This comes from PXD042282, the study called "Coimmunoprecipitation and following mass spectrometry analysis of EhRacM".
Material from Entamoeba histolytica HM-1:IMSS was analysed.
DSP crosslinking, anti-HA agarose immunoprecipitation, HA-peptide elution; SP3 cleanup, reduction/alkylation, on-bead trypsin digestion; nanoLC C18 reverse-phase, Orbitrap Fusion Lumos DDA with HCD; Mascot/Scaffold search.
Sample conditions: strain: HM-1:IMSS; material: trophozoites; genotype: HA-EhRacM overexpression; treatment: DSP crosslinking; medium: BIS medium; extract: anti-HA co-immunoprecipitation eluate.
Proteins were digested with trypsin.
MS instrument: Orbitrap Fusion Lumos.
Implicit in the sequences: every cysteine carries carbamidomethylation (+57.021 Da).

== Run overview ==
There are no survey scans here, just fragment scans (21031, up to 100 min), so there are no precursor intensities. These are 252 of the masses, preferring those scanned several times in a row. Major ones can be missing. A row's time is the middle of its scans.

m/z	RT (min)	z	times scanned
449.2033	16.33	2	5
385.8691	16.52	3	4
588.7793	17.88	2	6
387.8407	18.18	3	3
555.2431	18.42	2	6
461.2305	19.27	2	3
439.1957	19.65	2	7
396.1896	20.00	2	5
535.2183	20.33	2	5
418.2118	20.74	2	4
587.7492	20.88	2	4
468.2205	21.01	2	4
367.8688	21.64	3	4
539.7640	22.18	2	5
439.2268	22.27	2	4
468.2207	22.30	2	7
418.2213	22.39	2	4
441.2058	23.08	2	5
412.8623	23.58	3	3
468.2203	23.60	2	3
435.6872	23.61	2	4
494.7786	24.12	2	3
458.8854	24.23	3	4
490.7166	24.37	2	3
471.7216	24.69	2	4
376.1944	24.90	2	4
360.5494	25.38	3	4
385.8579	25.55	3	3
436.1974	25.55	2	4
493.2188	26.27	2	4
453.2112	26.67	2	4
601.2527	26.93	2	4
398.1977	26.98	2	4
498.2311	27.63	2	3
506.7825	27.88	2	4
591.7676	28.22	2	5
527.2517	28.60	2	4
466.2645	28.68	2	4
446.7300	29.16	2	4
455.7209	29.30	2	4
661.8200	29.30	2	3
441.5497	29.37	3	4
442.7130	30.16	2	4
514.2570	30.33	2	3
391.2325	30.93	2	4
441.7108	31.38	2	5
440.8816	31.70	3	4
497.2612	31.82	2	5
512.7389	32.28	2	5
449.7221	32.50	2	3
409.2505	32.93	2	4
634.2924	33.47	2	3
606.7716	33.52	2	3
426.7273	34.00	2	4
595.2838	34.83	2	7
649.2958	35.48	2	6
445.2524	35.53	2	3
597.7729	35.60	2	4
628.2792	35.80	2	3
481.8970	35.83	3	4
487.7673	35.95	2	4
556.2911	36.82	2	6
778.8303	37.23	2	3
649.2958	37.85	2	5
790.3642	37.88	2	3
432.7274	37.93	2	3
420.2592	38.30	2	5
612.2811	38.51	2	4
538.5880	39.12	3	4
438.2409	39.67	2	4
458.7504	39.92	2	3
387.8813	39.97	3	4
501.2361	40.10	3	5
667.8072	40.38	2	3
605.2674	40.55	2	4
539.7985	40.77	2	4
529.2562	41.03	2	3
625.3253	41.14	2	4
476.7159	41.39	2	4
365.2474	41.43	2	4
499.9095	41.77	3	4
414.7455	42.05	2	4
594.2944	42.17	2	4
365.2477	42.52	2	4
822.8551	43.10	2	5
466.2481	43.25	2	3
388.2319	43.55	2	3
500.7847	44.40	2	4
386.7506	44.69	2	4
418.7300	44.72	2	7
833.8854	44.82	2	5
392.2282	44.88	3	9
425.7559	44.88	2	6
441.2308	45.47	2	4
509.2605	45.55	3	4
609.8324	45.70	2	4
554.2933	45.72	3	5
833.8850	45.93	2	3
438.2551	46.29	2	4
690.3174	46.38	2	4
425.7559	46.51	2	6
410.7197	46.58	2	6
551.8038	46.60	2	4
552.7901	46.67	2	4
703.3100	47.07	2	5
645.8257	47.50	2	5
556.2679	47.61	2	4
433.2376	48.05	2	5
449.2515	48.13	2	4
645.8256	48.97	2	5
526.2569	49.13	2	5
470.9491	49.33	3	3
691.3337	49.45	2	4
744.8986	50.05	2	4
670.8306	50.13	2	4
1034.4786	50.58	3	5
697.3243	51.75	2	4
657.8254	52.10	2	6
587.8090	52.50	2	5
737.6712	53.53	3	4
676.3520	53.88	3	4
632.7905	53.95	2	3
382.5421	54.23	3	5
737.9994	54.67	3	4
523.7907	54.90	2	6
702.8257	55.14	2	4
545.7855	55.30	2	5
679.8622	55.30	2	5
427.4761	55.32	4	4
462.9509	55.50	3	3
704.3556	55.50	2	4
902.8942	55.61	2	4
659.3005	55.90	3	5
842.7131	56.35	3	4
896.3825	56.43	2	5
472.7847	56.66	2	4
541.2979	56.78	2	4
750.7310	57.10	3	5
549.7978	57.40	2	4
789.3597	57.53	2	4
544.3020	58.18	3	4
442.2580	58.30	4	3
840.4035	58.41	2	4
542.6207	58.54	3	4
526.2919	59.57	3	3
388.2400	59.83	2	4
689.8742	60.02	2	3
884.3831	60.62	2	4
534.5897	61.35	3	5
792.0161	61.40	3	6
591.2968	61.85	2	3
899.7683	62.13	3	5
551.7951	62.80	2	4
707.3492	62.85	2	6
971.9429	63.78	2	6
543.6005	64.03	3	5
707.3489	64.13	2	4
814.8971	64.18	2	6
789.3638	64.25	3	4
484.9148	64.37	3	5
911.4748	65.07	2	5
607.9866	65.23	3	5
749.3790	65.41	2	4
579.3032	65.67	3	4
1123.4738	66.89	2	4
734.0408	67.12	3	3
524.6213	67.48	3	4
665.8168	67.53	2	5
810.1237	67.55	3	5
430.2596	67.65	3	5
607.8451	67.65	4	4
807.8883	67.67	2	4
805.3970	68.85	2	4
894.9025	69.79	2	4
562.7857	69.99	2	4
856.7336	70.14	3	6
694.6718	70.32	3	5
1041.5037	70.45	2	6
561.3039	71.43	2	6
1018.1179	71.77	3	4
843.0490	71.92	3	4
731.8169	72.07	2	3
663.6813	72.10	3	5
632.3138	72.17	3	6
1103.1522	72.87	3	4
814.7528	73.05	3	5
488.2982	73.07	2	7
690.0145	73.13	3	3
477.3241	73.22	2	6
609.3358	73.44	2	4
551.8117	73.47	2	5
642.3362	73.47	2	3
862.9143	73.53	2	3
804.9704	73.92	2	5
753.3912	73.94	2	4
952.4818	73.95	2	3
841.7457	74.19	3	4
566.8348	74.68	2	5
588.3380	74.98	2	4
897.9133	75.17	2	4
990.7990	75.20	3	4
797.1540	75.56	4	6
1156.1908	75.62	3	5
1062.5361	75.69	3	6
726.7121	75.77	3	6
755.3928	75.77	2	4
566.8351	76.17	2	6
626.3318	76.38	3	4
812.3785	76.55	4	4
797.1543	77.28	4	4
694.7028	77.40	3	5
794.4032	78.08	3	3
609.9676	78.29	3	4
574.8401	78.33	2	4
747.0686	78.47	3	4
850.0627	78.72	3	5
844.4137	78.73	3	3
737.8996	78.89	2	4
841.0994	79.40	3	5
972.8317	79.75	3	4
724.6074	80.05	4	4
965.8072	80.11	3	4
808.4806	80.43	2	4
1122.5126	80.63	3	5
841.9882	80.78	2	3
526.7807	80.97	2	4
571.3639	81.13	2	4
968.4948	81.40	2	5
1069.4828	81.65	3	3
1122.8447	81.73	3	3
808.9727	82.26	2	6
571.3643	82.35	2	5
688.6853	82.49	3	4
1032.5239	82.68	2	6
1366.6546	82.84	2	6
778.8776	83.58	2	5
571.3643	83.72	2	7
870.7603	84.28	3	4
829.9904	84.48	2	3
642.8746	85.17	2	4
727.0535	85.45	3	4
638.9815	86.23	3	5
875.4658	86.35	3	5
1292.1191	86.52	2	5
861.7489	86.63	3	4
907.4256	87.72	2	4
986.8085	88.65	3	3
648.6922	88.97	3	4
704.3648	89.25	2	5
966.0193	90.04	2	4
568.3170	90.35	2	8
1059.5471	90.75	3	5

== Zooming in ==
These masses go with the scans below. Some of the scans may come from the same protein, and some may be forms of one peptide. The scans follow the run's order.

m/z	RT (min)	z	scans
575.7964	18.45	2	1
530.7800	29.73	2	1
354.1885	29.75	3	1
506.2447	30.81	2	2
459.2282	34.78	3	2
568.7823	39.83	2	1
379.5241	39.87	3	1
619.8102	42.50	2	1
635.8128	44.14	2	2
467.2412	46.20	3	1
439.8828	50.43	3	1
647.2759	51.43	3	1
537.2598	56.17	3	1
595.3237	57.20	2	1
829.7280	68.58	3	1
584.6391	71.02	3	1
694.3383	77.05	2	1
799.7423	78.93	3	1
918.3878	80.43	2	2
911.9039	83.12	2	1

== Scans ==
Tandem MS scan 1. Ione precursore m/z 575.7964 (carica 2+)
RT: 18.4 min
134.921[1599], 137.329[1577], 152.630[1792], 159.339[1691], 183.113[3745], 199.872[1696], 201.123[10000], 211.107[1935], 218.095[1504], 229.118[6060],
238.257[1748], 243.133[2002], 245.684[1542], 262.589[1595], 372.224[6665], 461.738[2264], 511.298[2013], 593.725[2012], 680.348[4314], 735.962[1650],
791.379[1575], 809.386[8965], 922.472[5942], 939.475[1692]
Ions assigned:
a2 201.123
b2-H2O 211.107
b2 229.118
IE internal 243.133
y3 372.224
y8++ 461.738
y6 680.348
y7-H2O 791.379
y7 809.386
y8 922.472
Hits: {"EVIENGHPQK": "good, 90%"}

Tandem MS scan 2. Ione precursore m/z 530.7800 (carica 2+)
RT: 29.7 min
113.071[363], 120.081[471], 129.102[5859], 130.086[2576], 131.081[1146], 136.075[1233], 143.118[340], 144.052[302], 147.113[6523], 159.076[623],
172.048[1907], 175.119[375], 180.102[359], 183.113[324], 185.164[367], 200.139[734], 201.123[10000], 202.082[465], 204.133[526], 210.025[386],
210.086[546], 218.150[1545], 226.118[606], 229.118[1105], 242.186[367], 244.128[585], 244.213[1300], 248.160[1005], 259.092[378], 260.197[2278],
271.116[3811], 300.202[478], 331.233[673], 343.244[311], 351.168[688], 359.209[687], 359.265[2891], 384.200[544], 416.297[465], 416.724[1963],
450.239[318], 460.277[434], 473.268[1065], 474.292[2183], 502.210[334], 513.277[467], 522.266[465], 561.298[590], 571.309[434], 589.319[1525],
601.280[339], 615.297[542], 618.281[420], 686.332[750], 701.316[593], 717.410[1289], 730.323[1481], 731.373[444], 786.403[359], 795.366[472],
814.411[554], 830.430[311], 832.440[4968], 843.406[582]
Ions assigned:
y1-H2O 129.102
y1-NH3 130.086
y1 147.113
y2-H2O 200.139
a2 201.123
y2 218.150
b2 229.118
DK internal 244.128
EE internal 259.092
y3 331.233
y6++ 359.209
y7++ 416.724
y4 460.277
y8++ 473.268
DKEE internal 502.210
p-NH3++ 522.266
y5-H2O 571.309
y5 589.319
b5 601.280
y6 717.410
b6 730.323
y7 832.440
b7 843.406
Hits: {"DIDKEELAK": "firm, 99%"}

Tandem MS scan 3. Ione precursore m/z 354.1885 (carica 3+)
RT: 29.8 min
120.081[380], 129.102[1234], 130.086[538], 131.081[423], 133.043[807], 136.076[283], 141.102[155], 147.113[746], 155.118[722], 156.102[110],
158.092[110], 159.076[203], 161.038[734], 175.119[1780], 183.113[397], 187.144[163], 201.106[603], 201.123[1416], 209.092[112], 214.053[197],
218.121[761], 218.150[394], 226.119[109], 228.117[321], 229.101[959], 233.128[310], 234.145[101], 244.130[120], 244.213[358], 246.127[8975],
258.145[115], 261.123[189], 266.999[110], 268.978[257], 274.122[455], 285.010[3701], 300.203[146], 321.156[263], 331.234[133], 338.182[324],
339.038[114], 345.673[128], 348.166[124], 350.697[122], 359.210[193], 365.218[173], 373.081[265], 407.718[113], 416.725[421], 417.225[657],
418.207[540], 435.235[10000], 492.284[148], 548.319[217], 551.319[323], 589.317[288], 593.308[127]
The same neutral mass as scan 2, at another charge and at about the same time. The peaks in common include that scan's y1, y2, y3, y5, y6++ and y7++.
Ions assigned:
y1-H2O 129.102
y1-NH3 130.086
y1 147.113
a2 201.123
y2 218.150
y3 331.234
y6-NH3++ 350.697
y6++ 359.210
y7-H2O++ 407.718
y7++ 416.725
y5 589.317
Hits: {"DIDKEELAK": "good, 90%"}

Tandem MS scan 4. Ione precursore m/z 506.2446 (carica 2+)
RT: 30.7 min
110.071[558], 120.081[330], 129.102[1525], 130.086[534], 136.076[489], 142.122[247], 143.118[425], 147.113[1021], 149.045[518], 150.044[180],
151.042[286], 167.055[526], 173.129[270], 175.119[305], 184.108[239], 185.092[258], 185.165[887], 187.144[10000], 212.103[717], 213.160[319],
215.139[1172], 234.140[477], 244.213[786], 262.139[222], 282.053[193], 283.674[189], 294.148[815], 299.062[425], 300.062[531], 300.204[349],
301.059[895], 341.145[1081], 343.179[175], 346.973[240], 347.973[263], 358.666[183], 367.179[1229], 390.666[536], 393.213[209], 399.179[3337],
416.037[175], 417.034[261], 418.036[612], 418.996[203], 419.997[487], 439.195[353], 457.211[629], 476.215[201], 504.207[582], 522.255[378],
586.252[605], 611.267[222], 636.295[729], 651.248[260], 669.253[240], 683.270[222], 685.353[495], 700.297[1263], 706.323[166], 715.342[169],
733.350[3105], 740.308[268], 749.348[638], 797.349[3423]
Ions assigned:
y1-H2O 129.102
y1-NH3 130.086
immonium Y 136.076
y1 147.113
PN-CO internal 184.108
a2 187.144
PN internal 212.103
b2 215.139
y2 294.148
PNE internal 341.145
y6-CH4SO++ 367.179
y6-NH3++ 390.666
y3-CH4SO 393.213
y6++ 399.179
y3 457.211
PNEY internal 504.207
y4-CH4SO 522.255
y4 586.252
y5-CH4SO 636.295
PNEYM[Oxidation] internal 651.248
y5-NH3 683.270
y5 700.297
y6-CH4SO 733.350
y6 797.349
Hits: {"TIPNEYM[Oxidation]K": "firm, 99%"}

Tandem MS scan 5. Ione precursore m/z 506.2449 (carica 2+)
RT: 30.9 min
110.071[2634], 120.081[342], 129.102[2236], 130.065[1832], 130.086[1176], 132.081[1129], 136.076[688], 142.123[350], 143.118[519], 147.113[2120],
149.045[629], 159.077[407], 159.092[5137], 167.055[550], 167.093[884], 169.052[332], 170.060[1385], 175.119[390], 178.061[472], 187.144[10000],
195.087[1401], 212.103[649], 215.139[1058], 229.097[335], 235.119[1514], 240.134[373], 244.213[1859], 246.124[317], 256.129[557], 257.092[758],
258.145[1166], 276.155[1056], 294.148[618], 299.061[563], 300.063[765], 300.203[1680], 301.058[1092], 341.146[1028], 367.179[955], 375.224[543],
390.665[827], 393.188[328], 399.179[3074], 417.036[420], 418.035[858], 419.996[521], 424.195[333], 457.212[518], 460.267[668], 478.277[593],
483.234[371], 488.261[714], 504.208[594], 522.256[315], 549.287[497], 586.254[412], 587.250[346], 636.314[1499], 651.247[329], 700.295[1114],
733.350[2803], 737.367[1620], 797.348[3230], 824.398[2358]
Same precursor as scan 4 and at about the same time. The peaks in common include scan 4's b2, y1, y2, y3, y4, y5, y6 and y6++.
Ions assigned:
y1-H2O 129.102
y1-NH3 130.086
immonium Y 136.076
y1 147.113
a2 187.144
b2 215.139
y2 294.148
PNE internal 341.146
y6-CH4SO++ 367.179
y6-NH3++ 390.665
y6++ 399.179
y3 457.212
PNEY internal 504.208
y4-CH4SO 522.256
y4 586.254
PNEYM[Oxidation] internal 651.247
y5 700.295
y6-CH4SO 733.350
y6 797.348
Hits: {"TIPNEYM[Oxidation]K": "firm, 99%"}

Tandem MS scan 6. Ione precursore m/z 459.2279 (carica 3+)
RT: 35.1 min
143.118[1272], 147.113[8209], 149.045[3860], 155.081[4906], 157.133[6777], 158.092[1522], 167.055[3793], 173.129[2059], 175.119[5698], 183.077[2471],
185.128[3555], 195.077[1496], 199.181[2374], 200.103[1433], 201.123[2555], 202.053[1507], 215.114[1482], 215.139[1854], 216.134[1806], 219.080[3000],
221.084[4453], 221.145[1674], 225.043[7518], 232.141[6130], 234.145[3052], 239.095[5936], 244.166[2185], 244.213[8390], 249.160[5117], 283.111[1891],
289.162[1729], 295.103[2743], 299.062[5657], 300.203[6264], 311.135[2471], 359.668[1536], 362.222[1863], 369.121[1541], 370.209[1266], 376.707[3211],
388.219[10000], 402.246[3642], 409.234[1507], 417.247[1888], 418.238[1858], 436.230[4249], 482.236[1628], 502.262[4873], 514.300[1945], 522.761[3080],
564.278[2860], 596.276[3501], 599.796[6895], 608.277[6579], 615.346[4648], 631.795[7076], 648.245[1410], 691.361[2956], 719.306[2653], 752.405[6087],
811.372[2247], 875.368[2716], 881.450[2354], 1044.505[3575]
Ions assigned:
y1 147.113
a2 157.133
b2 185.128
y2-H2O 216.134
y2 234.145
y4-H2O 370.209
y7++ 376.707
y4 388.219
y5 502.262
y9++ 522.761
y10-CH4SO++ 564.278
y10++ 596.276
y11-CH4SO++ 599.796
y6 615.346
y11++ 631.795
y7 752.405
y8 881.450
y9 1044.505
Hits: {"IAM[Oxidation]YEHLNPGSK": "firm, 99%"}

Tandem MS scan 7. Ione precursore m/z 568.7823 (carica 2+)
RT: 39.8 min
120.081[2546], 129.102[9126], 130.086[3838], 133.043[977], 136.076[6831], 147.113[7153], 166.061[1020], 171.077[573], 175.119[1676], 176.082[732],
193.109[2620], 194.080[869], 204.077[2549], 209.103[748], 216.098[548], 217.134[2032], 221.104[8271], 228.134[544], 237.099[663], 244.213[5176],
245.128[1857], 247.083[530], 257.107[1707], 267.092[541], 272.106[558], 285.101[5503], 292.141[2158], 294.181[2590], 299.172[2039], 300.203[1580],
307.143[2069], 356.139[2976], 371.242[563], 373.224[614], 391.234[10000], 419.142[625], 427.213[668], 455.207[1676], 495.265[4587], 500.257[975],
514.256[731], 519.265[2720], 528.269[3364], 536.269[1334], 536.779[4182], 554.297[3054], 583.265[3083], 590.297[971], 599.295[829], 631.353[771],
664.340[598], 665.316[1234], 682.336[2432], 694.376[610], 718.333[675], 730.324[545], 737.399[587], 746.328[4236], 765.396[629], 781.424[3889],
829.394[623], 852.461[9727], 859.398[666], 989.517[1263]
Ions assigned:
immonium F 120.081
y1-H2O 129.102
y1-NH3 130.086
immonium Y 136.076
y1 147.113
HA internal 209.103
PF-CO internal 217.134
b2-CH4SO 221.104
VQ internal 228.134
PF internal 245.128
a2 257.107
b2-H2O 267.092
b2 285.101
b3-CH4SO 292.141
y2 294.181
AVQ internal 299.172
b3 356.139
y3-H2O 373.224
y3 391.234
a4 427.213
b4 455.207
y8++ 495.265
b5-CH4SO 519.265
p-CH4SO++ 536.779
y4 554.297
b5 583.265
a6 718.333
b6 746.328
y6 781.424
y7 852.461
y8 989.517
Hits: {"M[Oxidation]HAVQYPFK": "firm, 99%"}

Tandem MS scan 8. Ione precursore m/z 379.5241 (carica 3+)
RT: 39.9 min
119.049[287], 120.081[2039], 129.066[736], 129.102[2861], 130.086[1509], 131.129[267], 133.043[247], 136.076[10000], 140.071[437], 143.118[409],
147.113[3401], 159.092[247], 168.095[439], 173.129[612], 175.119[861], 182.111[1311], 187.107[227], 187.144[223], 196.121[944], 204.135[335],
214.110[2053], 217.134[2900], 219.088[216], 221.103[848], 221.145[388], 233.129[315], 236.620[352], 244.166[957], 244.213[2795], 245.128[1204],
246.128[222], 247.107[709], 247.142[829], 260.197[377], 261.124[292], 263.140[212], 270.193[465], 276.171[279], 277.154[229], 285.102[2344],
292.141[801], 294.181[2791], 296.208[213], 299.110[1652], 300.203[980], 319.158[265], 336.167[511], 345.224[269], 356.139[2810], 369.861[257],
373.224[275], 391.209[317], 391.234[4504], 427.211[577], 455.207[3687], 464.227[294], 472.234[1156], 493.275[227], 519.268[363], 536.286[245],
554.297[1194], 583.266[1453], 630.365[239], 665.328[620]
The same neutral mass as scan 7, in a different charge state and at about the same time. The peaks in common include that scan's b2, b3, b4, b5, y1, y2, y3 and y4.
Ions assigned:
immonium F 120.081
y1-H2O 129.102
y1-NH3 130.086
immonium Y 136.076
y1 147.113
y3++ 196.121
PF-CO internal 217.134
b2-CH4SO 221.103
YP-CO internal 233.129
PF internal 245.128
YP internal 261.124
y2-H2O 276.171
y2-NH3 277.154
b2 285.102
b3-CH4SO 292.141
y2 294.181
b3 356.139
y3-H2O 373.224
b4-CH4SO 391.209
y3 391.234
a4 427.211
b4 455.207
b5-CH4SO 519.268
y4-H2O 536.286
y4 554.297
b5 583.266
y5-NH3 665.328
Hits: {"M[Oxidation]HAVQYPFK": "firm, 99%"}

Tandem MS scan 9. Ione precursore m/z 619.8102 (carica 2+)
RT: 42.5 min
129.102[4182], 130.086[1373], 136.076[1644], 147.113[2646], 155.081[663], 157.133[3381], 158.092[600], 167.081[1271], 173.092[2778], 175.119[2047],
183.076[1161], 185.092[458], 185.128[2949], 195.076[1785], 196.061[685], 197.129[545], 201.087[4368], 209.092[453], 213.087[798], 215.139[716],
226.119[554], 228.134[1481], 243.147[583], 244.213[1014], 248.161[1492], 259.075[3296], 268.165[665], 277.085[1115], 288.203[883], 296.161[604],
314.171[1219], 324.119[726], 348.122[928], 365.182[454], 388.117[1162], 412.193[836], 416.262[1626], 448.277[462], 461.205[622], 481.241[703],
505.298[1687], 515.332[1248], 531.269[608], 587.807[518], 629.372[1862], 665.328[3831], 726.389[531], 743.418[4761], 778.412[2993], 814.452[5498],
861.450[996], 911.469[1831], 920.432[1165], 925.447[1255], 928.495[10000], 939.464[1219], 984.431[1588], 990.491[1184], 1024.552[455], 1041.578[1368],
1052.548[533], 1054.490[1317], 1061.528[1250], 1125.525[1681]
Ions assigned:
y1-H2O 129.102
y1-NH3 130.086
y1 147.113
a2 157.133
b2 185.128
y2 248.161
b3-H2O 296.161
b3 314.171
AEM[Oxidation] internal 348.122
y4 448.277
b4 461.205
y5 505.298
p-CH4SO++ 587.807
y6 665.328
y7 778.412
y8-CH4SO 861.450
y8 925.447
y9-CH4SO 990.491
y9 1054.490
y10-CH4SO 1061.528
y10 1125.525
Hits: {"IAEM[Oxidation]ICGSITK": "firm, 99%"}

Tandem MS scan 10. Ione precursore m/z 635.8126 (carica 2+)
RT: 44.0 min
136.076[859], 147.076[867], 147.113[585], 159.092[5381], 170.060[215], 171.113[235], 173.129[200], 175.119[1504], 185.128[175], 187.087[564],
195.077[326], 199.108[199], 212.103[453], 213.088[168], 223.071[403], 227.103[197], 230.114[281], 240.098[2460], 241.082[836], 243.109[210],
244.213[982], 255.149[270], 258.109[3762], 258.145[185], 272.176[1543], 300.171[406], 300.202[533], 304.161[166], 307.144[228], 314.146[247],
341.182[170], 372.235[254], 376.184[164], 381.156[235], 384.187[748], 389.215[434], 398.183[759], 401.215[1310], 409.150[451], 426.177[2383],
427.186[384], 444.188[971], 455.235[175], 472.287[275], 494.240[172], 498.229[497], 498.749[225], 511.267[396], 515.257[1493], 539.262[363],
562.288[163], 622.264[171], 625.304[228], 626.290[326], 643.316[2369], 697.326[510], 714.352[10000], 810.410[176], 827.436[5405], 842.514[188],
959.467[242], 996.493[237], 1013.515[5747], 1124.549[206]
Ions assigned:
immonium W 159.092
y1 175.119
IA internal 185.128
PE-CO internal 199.108
NP internal 212.103
PE internal 227.103
a2 230.114
b2-H2O 240.098
b2-NH3 241.082
QN internal 243.109
b2 258.109
WI-CO internal 272.176
WI internal 300.171
y2 304.161
AQN internal 314.146
y3-NH3 384.187
y3 401.215
b3-H2O 426.177
b3 444.188
y4-NH3 498.229
y8-NH3++ 498.749
y4 515.257
b4-H2O 539.262
y9-H2O++ 562.288
y5-H2O 625.304
y5-NH3 626.290
y5 643.316
y6-NH3 697.326
y6 714.352
y7-NH3 810.410
y7 827.436
y8-NH3 996.493
y8 1013.515
y9-NH3 1124.549
Hits: {"EQWIAQNPER": "firm, 99%"}

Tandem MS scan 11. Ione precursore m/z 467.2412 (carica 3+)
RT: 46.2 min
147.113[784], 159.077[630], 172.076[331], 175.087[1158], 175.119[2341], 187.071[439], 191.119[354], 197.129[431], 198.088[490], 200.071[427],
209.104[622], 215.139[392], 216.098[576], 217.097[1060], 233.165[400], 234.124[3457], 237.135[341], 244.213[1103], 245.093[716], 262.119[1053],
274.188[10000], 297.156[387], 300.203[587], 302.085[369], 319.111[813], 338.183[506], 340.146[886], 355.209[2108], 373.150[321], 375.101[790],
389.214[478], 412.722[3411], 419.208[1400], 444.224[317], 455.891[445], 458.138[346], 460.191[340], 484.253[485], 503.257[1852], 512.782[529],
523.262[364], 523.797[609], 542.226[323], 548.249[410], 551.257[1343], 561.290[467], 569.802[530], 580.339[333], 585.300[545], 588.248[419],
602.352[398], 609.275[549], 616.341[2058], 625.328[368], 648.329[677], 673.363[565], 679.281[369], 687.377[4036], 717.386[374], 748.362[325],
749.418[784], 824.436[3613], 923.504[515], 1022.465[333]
Ions assigned:
y1 175.119
NT-H2O internal 198.088
HA internal 209.104
NT internal 216.098
a2 234.124
VH internal 237.135
b2-NH3 245.093
b2 262.119
y2 274.188
TVH internal 338.183
y3 389.214
y7++ 412.722
y4 503.257
y9++ 512.782
y10-NH3++ 561.290
y10++ 569.802
y5 616.341
y6 687.377
y7 824.436
y8 923.504
Hits: {"NFNTVHALNDVR": "firm, 99%"}

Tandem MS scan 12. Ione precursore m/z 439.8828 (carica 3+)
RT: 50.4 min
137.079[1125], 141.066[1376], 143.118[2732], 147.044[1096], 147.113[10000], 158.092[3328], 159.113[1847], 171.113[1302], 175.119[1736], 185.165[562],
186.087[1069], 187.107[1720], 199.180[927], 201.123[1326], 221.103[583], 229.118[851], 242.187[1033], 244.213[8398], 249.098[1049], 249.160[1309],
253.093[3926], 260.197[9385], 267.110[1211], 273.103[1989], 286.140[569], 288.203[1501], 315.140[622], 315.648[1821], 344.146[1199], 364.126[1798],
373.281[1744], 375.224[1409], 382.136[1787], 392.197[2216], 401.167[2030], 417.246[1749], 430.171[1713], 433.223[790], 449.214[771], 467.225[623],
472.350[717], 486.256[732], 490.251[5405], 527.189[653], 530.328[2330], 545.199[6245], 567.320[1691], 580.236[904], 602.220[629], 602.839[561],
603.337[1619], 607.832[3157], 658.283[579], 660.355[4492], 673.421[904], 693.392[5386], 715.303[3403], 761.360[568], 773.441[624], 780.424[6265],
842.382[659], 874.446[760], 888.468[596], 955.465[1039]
Ions assigned:
y1 147.113
y2-H2O 242.187
y2 260.197
b4++ 273.103
DIG internal 286.140
LDD internal 344.146
EHD-H2O internal 364.126
y3 375.224
EHD internal 382.136
GLDD internal 401.167
b3 430.171
y4 490.251
b4-H2O 527.189
b4 545.199
y5 603.337
b5 658.283
y6 660.355
b6 715.303
y7 773.441
y8 888.468
Hits: {"YEHDIGLDDIK": "firm, 99%"}

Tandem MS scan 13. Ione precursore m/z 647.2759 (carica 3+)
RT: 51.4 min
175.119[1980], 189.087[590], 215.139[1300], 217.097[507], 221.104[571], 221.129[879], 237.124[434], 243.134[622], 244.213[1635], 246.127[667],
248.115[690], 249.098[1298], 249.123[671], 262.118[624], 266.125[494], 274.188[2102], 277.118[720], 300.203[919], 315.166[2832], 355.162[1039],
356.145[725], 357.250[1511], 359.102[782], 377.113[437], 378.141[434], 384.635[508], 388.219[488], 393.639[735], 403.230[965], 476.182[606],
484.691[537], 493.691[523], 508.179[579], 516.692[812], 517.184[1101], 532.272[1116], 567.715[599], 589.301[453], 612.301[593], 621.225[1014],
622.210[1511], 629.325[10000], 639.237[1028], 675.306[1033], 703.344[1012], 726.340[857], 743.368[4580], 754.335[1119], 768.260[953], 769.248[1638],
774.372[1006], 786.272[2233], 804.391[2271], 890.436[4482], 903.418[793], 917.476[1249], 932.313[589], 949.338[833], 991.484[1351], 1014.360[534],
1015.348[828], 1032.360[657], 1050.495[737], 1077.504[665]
Ions assigned:
y1 175.119
TF-CO internal 221.129
b2-H2O 248.115
b2-NH3 249.098
TF internal 249.123
FN internal 262.118
b2 266.125
y2 274.188
y5++ 315.166
PEE internal 356.145
b3-NH3 378.141
b6-H2O++ 384.635
b6++ 393.639
y3 403.230
b8-H2O++ 516.692
b8-NH3++ 517.184
y4 532.272
y5-NH3 612.301
b5-H2O 621.225
b5-NH3 622.210
y5 629.325
b5 639.237
y6-NH3 726.340
y6 743.368
b6-H2O 768.260
b6-NH3 769.248
b6 786.272
y7 890.436
b7-NH3 932.313
b7 949.338
y8 991.484
Hits: {"QHEEDM[Oxidation]YTFNPEEVR": "firm, 99%"}

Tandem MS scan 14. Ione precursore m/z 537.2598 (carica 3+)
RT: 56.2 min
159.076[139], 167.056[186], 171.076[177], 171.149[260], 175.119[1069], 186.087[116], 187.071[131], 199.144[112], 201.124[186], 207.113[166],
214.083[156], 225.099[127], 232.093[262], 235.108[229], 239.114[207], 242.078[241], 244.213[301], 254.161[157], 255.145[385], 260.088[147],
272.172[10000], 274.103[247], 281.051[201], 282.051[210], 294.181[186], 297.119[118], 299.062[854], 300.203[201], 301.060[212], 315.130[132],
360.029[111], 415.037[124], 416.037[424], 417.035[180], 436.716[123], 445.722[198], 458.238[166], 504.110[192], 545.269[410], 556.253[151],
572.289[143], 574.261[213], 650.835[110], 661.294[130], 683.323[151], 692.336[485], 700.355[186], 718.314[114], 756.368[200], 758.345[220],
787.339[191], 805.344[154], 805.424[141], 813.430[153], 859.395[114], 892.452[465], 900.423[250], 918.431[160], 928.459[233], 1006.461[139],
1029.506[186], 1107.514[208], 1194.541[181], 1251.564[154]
Ions assigned:
SA internal 159.076
y1 175.119
AD internal 187.071
SL internal 201.124
FS-CO internal 207.113
b3-H2O 214.083
HS internal 225.099
b3 232.093
FS internal 235.108
TH internal 239.114
y2-H2O 254.161
y2-NH3 255.145
y2 272.172
SAD internal 274.103
b4-H2O 315.130
y4 458.238
y5 545.269
y6 692.336
b7 718.314
b8-H2O 787.339
b8 805.344
y7 805.424
y8 892.452
b9-H2O 900.423
b9 918.431
y9 1029.506
Hits: {"SGSTFTHSLFSADPR": "firm, 99%"}

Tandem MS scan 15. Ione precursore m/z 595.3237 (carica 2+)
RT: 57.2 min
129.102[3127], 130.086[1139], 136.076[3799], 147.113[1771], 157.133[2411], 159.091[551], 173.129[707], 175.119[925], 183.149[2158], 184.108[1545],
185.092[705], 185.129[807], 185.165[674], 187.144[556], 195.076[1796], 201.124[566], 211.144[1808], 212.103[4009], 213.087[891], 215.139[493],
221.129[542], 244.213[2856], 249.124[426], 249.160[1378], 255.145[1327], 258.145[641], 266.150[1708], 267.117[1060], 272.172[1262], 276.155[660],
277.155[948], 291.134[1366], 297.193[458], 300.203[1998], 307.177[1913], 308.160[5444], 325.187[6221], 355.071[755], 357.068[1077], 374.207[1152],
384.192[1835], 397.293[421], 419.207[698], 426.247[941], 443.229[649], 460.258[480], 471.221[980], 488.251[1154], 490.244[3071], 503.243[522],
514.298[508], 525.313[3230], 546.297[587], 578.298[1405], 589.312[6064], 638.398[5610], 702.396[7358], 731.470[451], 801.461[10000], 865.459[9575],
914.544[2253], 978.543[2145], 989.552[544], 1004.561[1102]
Ions assigned:
immonium Y 136.076
y1 175.119
PL-CO internal 183.149
a2 184.108
b2-NH3 195.076
PL internal 211.144
b2 212.103
LY-CO internal 249.160
y2-NH3 255.145
y2 272.172
LY internal 277.155
a3 297.193
b3-H2O 307.177
b3-NH3 308.160
b3 325.187
PLY internal 374.207
y3 419.207
y4-CH4SO 426.247
a4 460.258
b4-NH3 471.221
b4 488.251
y4 490.244
y5-CH4SO 525.313
y5 589.312
y6-CH4SO 638.398
y6 702.396
y7-CH4SO 801.461
y7 865.459
y8-CH4SO 914.544
y8 978.543
Hits: {"NPLYIVAM[Oxidation]PR": "firm, 99%"}

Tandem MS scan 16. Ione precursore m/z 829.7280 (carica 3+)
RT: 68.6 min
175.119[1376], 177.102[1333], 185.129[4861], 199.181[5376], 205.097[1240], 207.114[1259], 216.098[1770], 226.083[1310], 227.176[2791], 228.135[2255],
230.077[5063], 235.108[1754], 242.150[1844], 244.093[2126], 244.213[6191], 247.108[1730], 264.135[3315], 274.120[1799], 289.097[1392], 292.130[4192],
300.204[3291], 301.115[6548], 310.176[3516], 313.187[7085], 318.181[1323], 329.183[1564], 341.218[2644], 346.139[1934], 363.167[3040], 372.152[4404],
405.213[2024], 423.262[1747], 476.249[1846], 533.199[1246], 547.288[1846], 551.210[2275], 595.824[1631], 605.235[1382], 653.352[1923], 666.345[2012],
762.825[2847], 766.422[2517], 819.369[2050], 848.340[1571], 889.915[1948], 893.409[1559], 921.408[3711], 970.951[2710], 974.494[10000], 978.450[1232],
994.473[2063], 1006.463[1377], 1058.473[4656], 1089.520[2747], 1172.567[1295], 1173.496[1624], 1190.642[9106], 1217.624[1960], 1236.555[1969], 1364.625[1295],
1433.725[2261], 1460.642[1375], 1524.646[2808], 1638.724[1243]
Ions assigned:
b2 185.129
AVG internal 228.135
y2 310.176
b3 313.187
GFL internal 318.181
QYA internal 363.167
IQY internal 405.213
y3 423.262
b4 476.249
b5 547.288
y5 653.352
y12++ 762.825
y13++ 819.369
y15++ 921.408
y16++ 970.951
y8 974.494
y17++ 1006.463
y9 1089.520
y10 1236.555
y11 1364.625
y12-CH4SO 1460.642
y12 1524.646
Hits: {"AIQYAVGFLCQM[Oxidation]DPSHTELYK": "firm, 99%"}

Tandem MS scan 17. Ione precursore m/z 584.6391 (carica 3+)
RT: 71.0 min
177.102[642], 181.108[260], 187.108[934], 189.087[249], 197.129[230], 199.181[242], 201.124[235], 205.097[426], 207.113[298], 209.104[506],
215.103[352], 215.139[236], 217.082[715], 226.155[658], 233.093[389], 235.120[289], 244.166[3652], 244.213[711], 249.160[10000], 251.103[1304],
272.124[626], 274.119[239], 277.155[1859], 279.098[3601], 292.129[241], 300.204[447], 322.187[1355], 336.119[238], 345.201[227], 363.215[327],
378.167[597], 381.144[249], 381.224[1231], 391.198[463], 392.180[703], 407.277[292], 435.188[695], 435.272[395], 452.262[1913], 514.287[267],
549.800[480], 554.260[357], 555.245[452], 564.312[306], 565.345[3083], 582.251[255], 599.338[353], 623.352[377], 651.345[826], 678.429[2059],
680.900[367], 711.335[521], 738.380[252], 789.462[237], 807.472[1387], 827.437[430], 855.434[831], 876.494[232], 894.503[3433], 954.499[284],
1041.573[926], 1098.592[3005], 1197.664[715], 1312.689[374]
Ions assigned:
GF-CO internal 177.102
AH-CO internal 181.108
DV-CO internal 187.108
SE-CO internal 189.087
GF internal 205.097
AH internal 209.104
DV internal 215.103
SE internal 217.082
y2-H2O 226.155
HP internal 235.120
y2 244.166
a2 249.160
YD-CO internal 251.103
DVG internal 272.124
GFS-H2O internal 274.119
b2 277.155
YD internal 279.098
GFS internal 292.129
IAH internal 322.187
y3-H2O 363.215
YDV internal 378.167
y3 381.224
VGFS internal 391.198
IYD internal 392.180
YDVG internal 435.188
IIAH internal 435.272
y4 452.262
y10++ 549.800
b4 555.245
y5 565.345
y11++ 599.338
y6 678.429
b6 711.335
y13++ 738.380
y7-H2O 789.462
y7 807.472
y8-H2O 876.494
y8 894.503
y9 1041.573
y10 1098.592
y11 1197.664
y12 1312.689
Hits: {"YIYDVGFSEIIAHPK": "firm, 99%"}

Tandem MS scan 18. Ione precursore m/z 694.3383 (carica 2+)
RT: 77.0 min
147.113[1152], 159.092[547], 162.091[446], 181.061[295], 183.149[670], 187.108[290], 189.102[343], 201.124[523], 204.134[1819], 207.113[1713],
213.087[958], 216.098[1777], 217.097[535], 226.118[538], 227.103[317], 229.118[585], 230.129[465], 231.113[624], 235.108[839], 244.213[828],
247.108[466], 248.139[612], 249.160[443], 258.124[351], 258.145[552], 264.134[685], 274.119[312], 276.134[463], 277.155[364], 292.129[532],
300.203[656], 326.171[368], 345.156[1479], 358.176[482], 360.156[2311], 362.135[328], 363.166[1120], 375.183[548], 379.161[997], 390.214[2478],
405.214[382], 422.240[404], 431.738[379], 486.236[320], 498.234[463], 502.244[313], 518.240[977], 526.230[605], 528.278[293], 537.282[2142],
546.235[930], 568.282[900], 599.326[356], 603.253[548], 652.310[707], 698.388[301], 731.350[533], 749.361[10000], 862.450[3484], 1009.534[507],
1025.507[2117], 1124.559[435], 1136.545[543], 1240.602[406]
Ions assigned:
y1 147.113
immonium W 159.092
y2-NH3 187.108
y2 204.134
a2 207.113
PD internal 213.087
SQ internal 216.098
b2-H2O 217.097
b2 235.108
YL-CO internal 249.160
QY-CO internal 264.134
YL internal 277.155
QY internal 292.129
LPD internal 326.171
b3-H2O 345.156
PDF internal 360.156
b3 363.166
y6++ 375.183
SQY internal 379.161
y3 390.214
QYL internal 405.214
a4 498.234
b4 526.230
y4 537.282
PDFW internal 546.235
y9-H2O++ 568.282
PDFWG internal 603.253
y5 652.310
y6-H2O 731.350
y6 749.361
y7 862.450
y8 1025.507
y9-NH3 1136.545
y10 1240.602
Hits: {"FSQYLPDFWGK": "firm, 99%"}

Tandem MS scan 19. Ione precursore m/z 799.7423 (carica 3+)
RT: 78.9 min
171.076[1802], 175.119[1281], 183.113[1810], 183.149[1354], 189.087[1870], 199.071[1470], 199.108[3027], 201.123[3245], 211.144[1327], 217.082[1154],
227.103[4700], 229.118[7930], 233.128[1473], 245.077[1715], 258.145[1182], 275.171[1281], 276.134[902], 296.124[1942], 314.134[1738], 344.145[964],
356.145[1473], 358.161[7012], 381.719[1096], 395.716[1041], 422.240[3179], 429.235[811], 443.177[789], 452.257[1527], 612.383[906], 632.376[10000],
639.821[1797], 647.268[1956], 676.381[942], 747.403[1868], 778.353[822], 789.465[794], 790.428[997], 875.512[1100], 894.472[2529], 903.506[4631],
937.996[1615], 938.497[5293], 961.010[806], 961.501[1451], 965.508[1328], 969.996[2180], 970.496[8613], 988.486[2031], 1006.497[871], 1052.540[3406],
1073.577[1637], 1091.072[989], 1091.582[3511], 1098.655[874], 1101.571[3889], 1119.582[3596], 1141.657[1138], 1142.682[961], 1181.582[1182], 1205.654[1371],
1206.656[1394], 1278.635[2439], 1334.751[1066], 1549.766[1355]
Ions assigned:
a2 189.087
b2-H2O 199.071
b2 217.082
y2-NH3 258.145
y2 275.171
b3-H2O 296.124
b3 314.134
y3 422.240
y5 632.376
y11++ 639.821
PESAFD internal 647.268
y6 747.403
b6-H2O 778.353
PYYRPL internal 790.428
y7 894.472
y16++ 961.010
y8 965.508
b17++ 988.486
b8 1006.497
y9 1052.540
y18++ 1091.072
a9 1091.582
b9-H2O 1101.571
b9 1119.582
y10 1181.582
y11 1278.635
Hits: {"ESPYYRPLLPESAFDPIFQK": "firm, 99%"}
Likely also present: LDEVPEESYKDSTLIM[Oxidation]QLLR, 3+, precursor 799.07. Ions: y1 175.119, b2 229.118, b3 358.161, y5 676.381, y6 789.465, y10 1205.654

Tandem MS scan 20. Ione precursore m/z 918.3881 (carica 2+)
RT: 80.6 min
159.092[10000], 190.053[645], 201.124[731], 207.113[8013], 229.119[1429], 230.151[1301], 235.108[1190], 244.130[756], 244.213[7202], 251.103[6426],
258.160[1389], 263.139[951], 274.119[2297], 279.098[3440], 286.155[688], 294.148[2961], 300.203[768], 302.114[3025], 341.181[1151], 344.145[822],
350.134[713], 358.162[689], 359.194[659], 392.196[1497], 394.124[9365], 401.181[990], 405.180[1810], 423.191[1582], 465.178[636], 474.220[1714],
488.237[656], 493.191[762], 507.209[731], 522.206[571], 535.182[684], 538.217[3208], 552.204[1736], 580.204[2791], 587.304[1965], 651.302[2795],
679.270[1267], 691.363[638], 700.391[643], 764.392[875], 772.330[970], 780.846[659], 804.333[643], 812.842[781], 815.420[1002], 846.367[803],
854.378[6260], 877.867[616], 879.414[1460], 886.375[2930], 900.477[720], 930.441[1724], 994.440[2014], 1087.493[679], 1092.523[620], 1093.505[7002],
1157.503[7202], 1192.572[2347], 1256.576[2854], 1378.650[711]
Ions assigned:
immonium W 159.092
DI-CO internal 201.124
DI internal 229.119
y2-CH4SO 230.151
a2 251.103
WV-CO internal 258.160
VY internal 263.139
DW-CO internal 274.119
b2 279.098
WV internal 286.155
y2 294.148
DW internal 302.114
DDI internal 344.145
IDE internal 358.162
y3-CH4SO 359.194
b3 394.124
DWV internal 401.181
y3-H2O 405.180
y3 423.191
YDW internal 465.178
y4-CH4SO 474.220
VYDD internal 493.191
YDDI internal 507.209
y4 538.217
b4 580.204
y5-CH4SO 587.304
y5 651.302
b5 679.270
y6-CH4SO 700.391
y6 764.392
y7-CH4SO 815.420
y7 879.414
y8-CH4SO 930.441
y8 994.440
y9-CH4SO 1093.505
y9 1157.503
y10-CH4SO 1192.572
y10 1256.576
y11-CH4SO 1378.650
Hits: {"DYDWVYDDIIDEM[Oxidation]K": "firm, 99%"}

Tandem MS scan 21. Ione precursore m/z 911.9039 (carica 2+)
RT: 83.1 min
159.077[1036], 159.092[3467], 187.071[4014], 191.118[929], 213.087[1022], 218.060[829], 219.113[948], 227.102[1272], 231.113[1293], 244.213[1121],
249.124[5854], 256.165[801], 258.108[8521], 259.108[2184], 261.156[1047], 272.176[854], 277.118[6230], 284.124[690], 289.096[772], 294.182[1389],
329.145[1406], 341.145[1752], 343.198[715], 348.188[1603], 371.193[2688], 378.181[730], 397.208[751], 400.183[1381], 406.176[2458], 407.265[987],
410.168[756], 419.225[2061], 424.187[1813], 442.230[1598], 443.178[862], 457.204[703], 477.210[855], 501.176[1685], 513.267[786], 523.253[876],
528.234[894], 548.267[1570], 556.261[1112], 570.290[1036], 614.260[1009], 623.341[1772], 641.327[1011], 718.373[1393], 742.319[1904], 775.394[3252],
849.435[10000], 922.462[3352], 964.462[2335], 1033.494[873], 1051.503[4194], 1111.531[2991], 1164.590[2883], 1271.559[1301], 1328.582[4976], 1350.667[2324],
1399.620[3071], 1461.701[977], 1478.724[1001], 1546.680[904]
Ions assigned:
a2 249.124
b2-H2O 259.108
b2 277.118
AGC internal 289.096
y2 294.182
b3-H2O 406.176
y3 407.265
b3 424.187
PESE internal 443.178
b4-H2O 477.210
PESEL internal 556.261
y5 623.341
y7 849.435
y8 964.462
y9 1111.531
y10 1271.559
y11 1328.582
y12 1399.620
y13 1546.680
Hits: {"EFFAGCFDPESELFK": "firm, 99%"}
Likely also present: DAAIAAGAPENCIQWIEFGGIEASNK, 3+, precursor 911.44. Ions: b2 187.071, b3 258.108, y2 261.156, y3 348.188, b4 371.193, y4 419.225, b5 442.230, b6 513.267, y5 548.267, b7 570.290, b8 641.327, y7 718.373, y8 775.394, y9 922.462, y10 1051.503, y11 1164.590, y12 1350.667, y13 1478.724

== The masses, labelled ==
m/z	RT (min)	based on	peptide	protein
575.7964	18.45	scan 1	EVIENGHPQK	Sulfotransferase (C4LV11)
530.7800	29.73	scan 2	DIDKEELAK	Sulfotransferase (C4LV11)
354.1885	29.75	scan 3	DIDKEELAK	Sulfotransferase (C4LV11)
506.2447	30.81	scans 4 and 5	TIPNEYM[Oxidation]K	Sulfotransferase (C4LV11)
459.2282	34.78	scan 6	IAM[Oxidation]YEHLNPGSK	Sulfotransferase (C4LV11)
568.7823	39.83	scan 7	M[Oxidation]HAVQYPFK	Sulfotransferase (C4LV11)
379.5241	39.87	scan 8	M[Oxidation]HAVQYPFK	Sulfotransferase (C4LV11)
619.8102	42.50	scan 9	IAEM[Oxidation]ICGSITK	Sulfotransferase (C4LV11)
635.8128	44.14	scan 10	EQWIAQNPER	Sulfotransferase (C4LV11)
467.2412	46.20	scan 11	NFNTVHALNDVR	Sulfotransferase (C4LV11)
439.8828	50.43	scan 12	YEHDIGLDDIK	Sulfotransferase (C4LV11)
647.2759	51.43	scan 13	QHEEDM[Oxidation]YTFNPEEVR	Sulfotransferase (C4LV11)
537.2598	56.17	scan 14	SGSTFTHSLFSADPR	Sulfotransferase (C4LV11)
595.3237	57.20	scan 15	NPLYIVAM[Oxidation]PR	Sulfotransferase (C4LV11)
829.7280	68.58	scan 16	AIQYAVGFLCQM[Oxidation]DPSHTELYK	Sulfotransferase (C4LV11)
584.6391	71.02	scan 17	YIYDVGFSEIIAHPK	Sulfotransferase (C4LV11)
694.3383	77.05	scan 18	FSQYLPDFWGK	Sulfotransferase (C4LV11)
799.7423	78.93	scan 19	ESPYYRPLLPESAFDPIFQK	Sulfotransferase (C4LV11)
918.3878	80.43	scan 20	DYDWVYDDIIDEM[Oxidation]K	Sulfotransferase (C4LV11)
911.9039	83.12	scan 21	EFFAGCFDPESELFK	Sulfotransferase (C4LV11)

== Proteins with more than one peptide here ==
- Scans 1, 2, 3, 4, 5, 6, 7, 8, 9, 10, 11, 12, 13, 14, 15, 16, 17, 18, 19, 20 and 21: 18 peptides of Sulfotransferase (EHI_092490, C4LV11). These scans cover residues 14-62, 75-89, 110-118, 123-147, 151-162, 172-182, 187-198, 234-256, 314-324, 346-355, 358-372, 396-405, 411-425 and 435-445 of its 449 residues.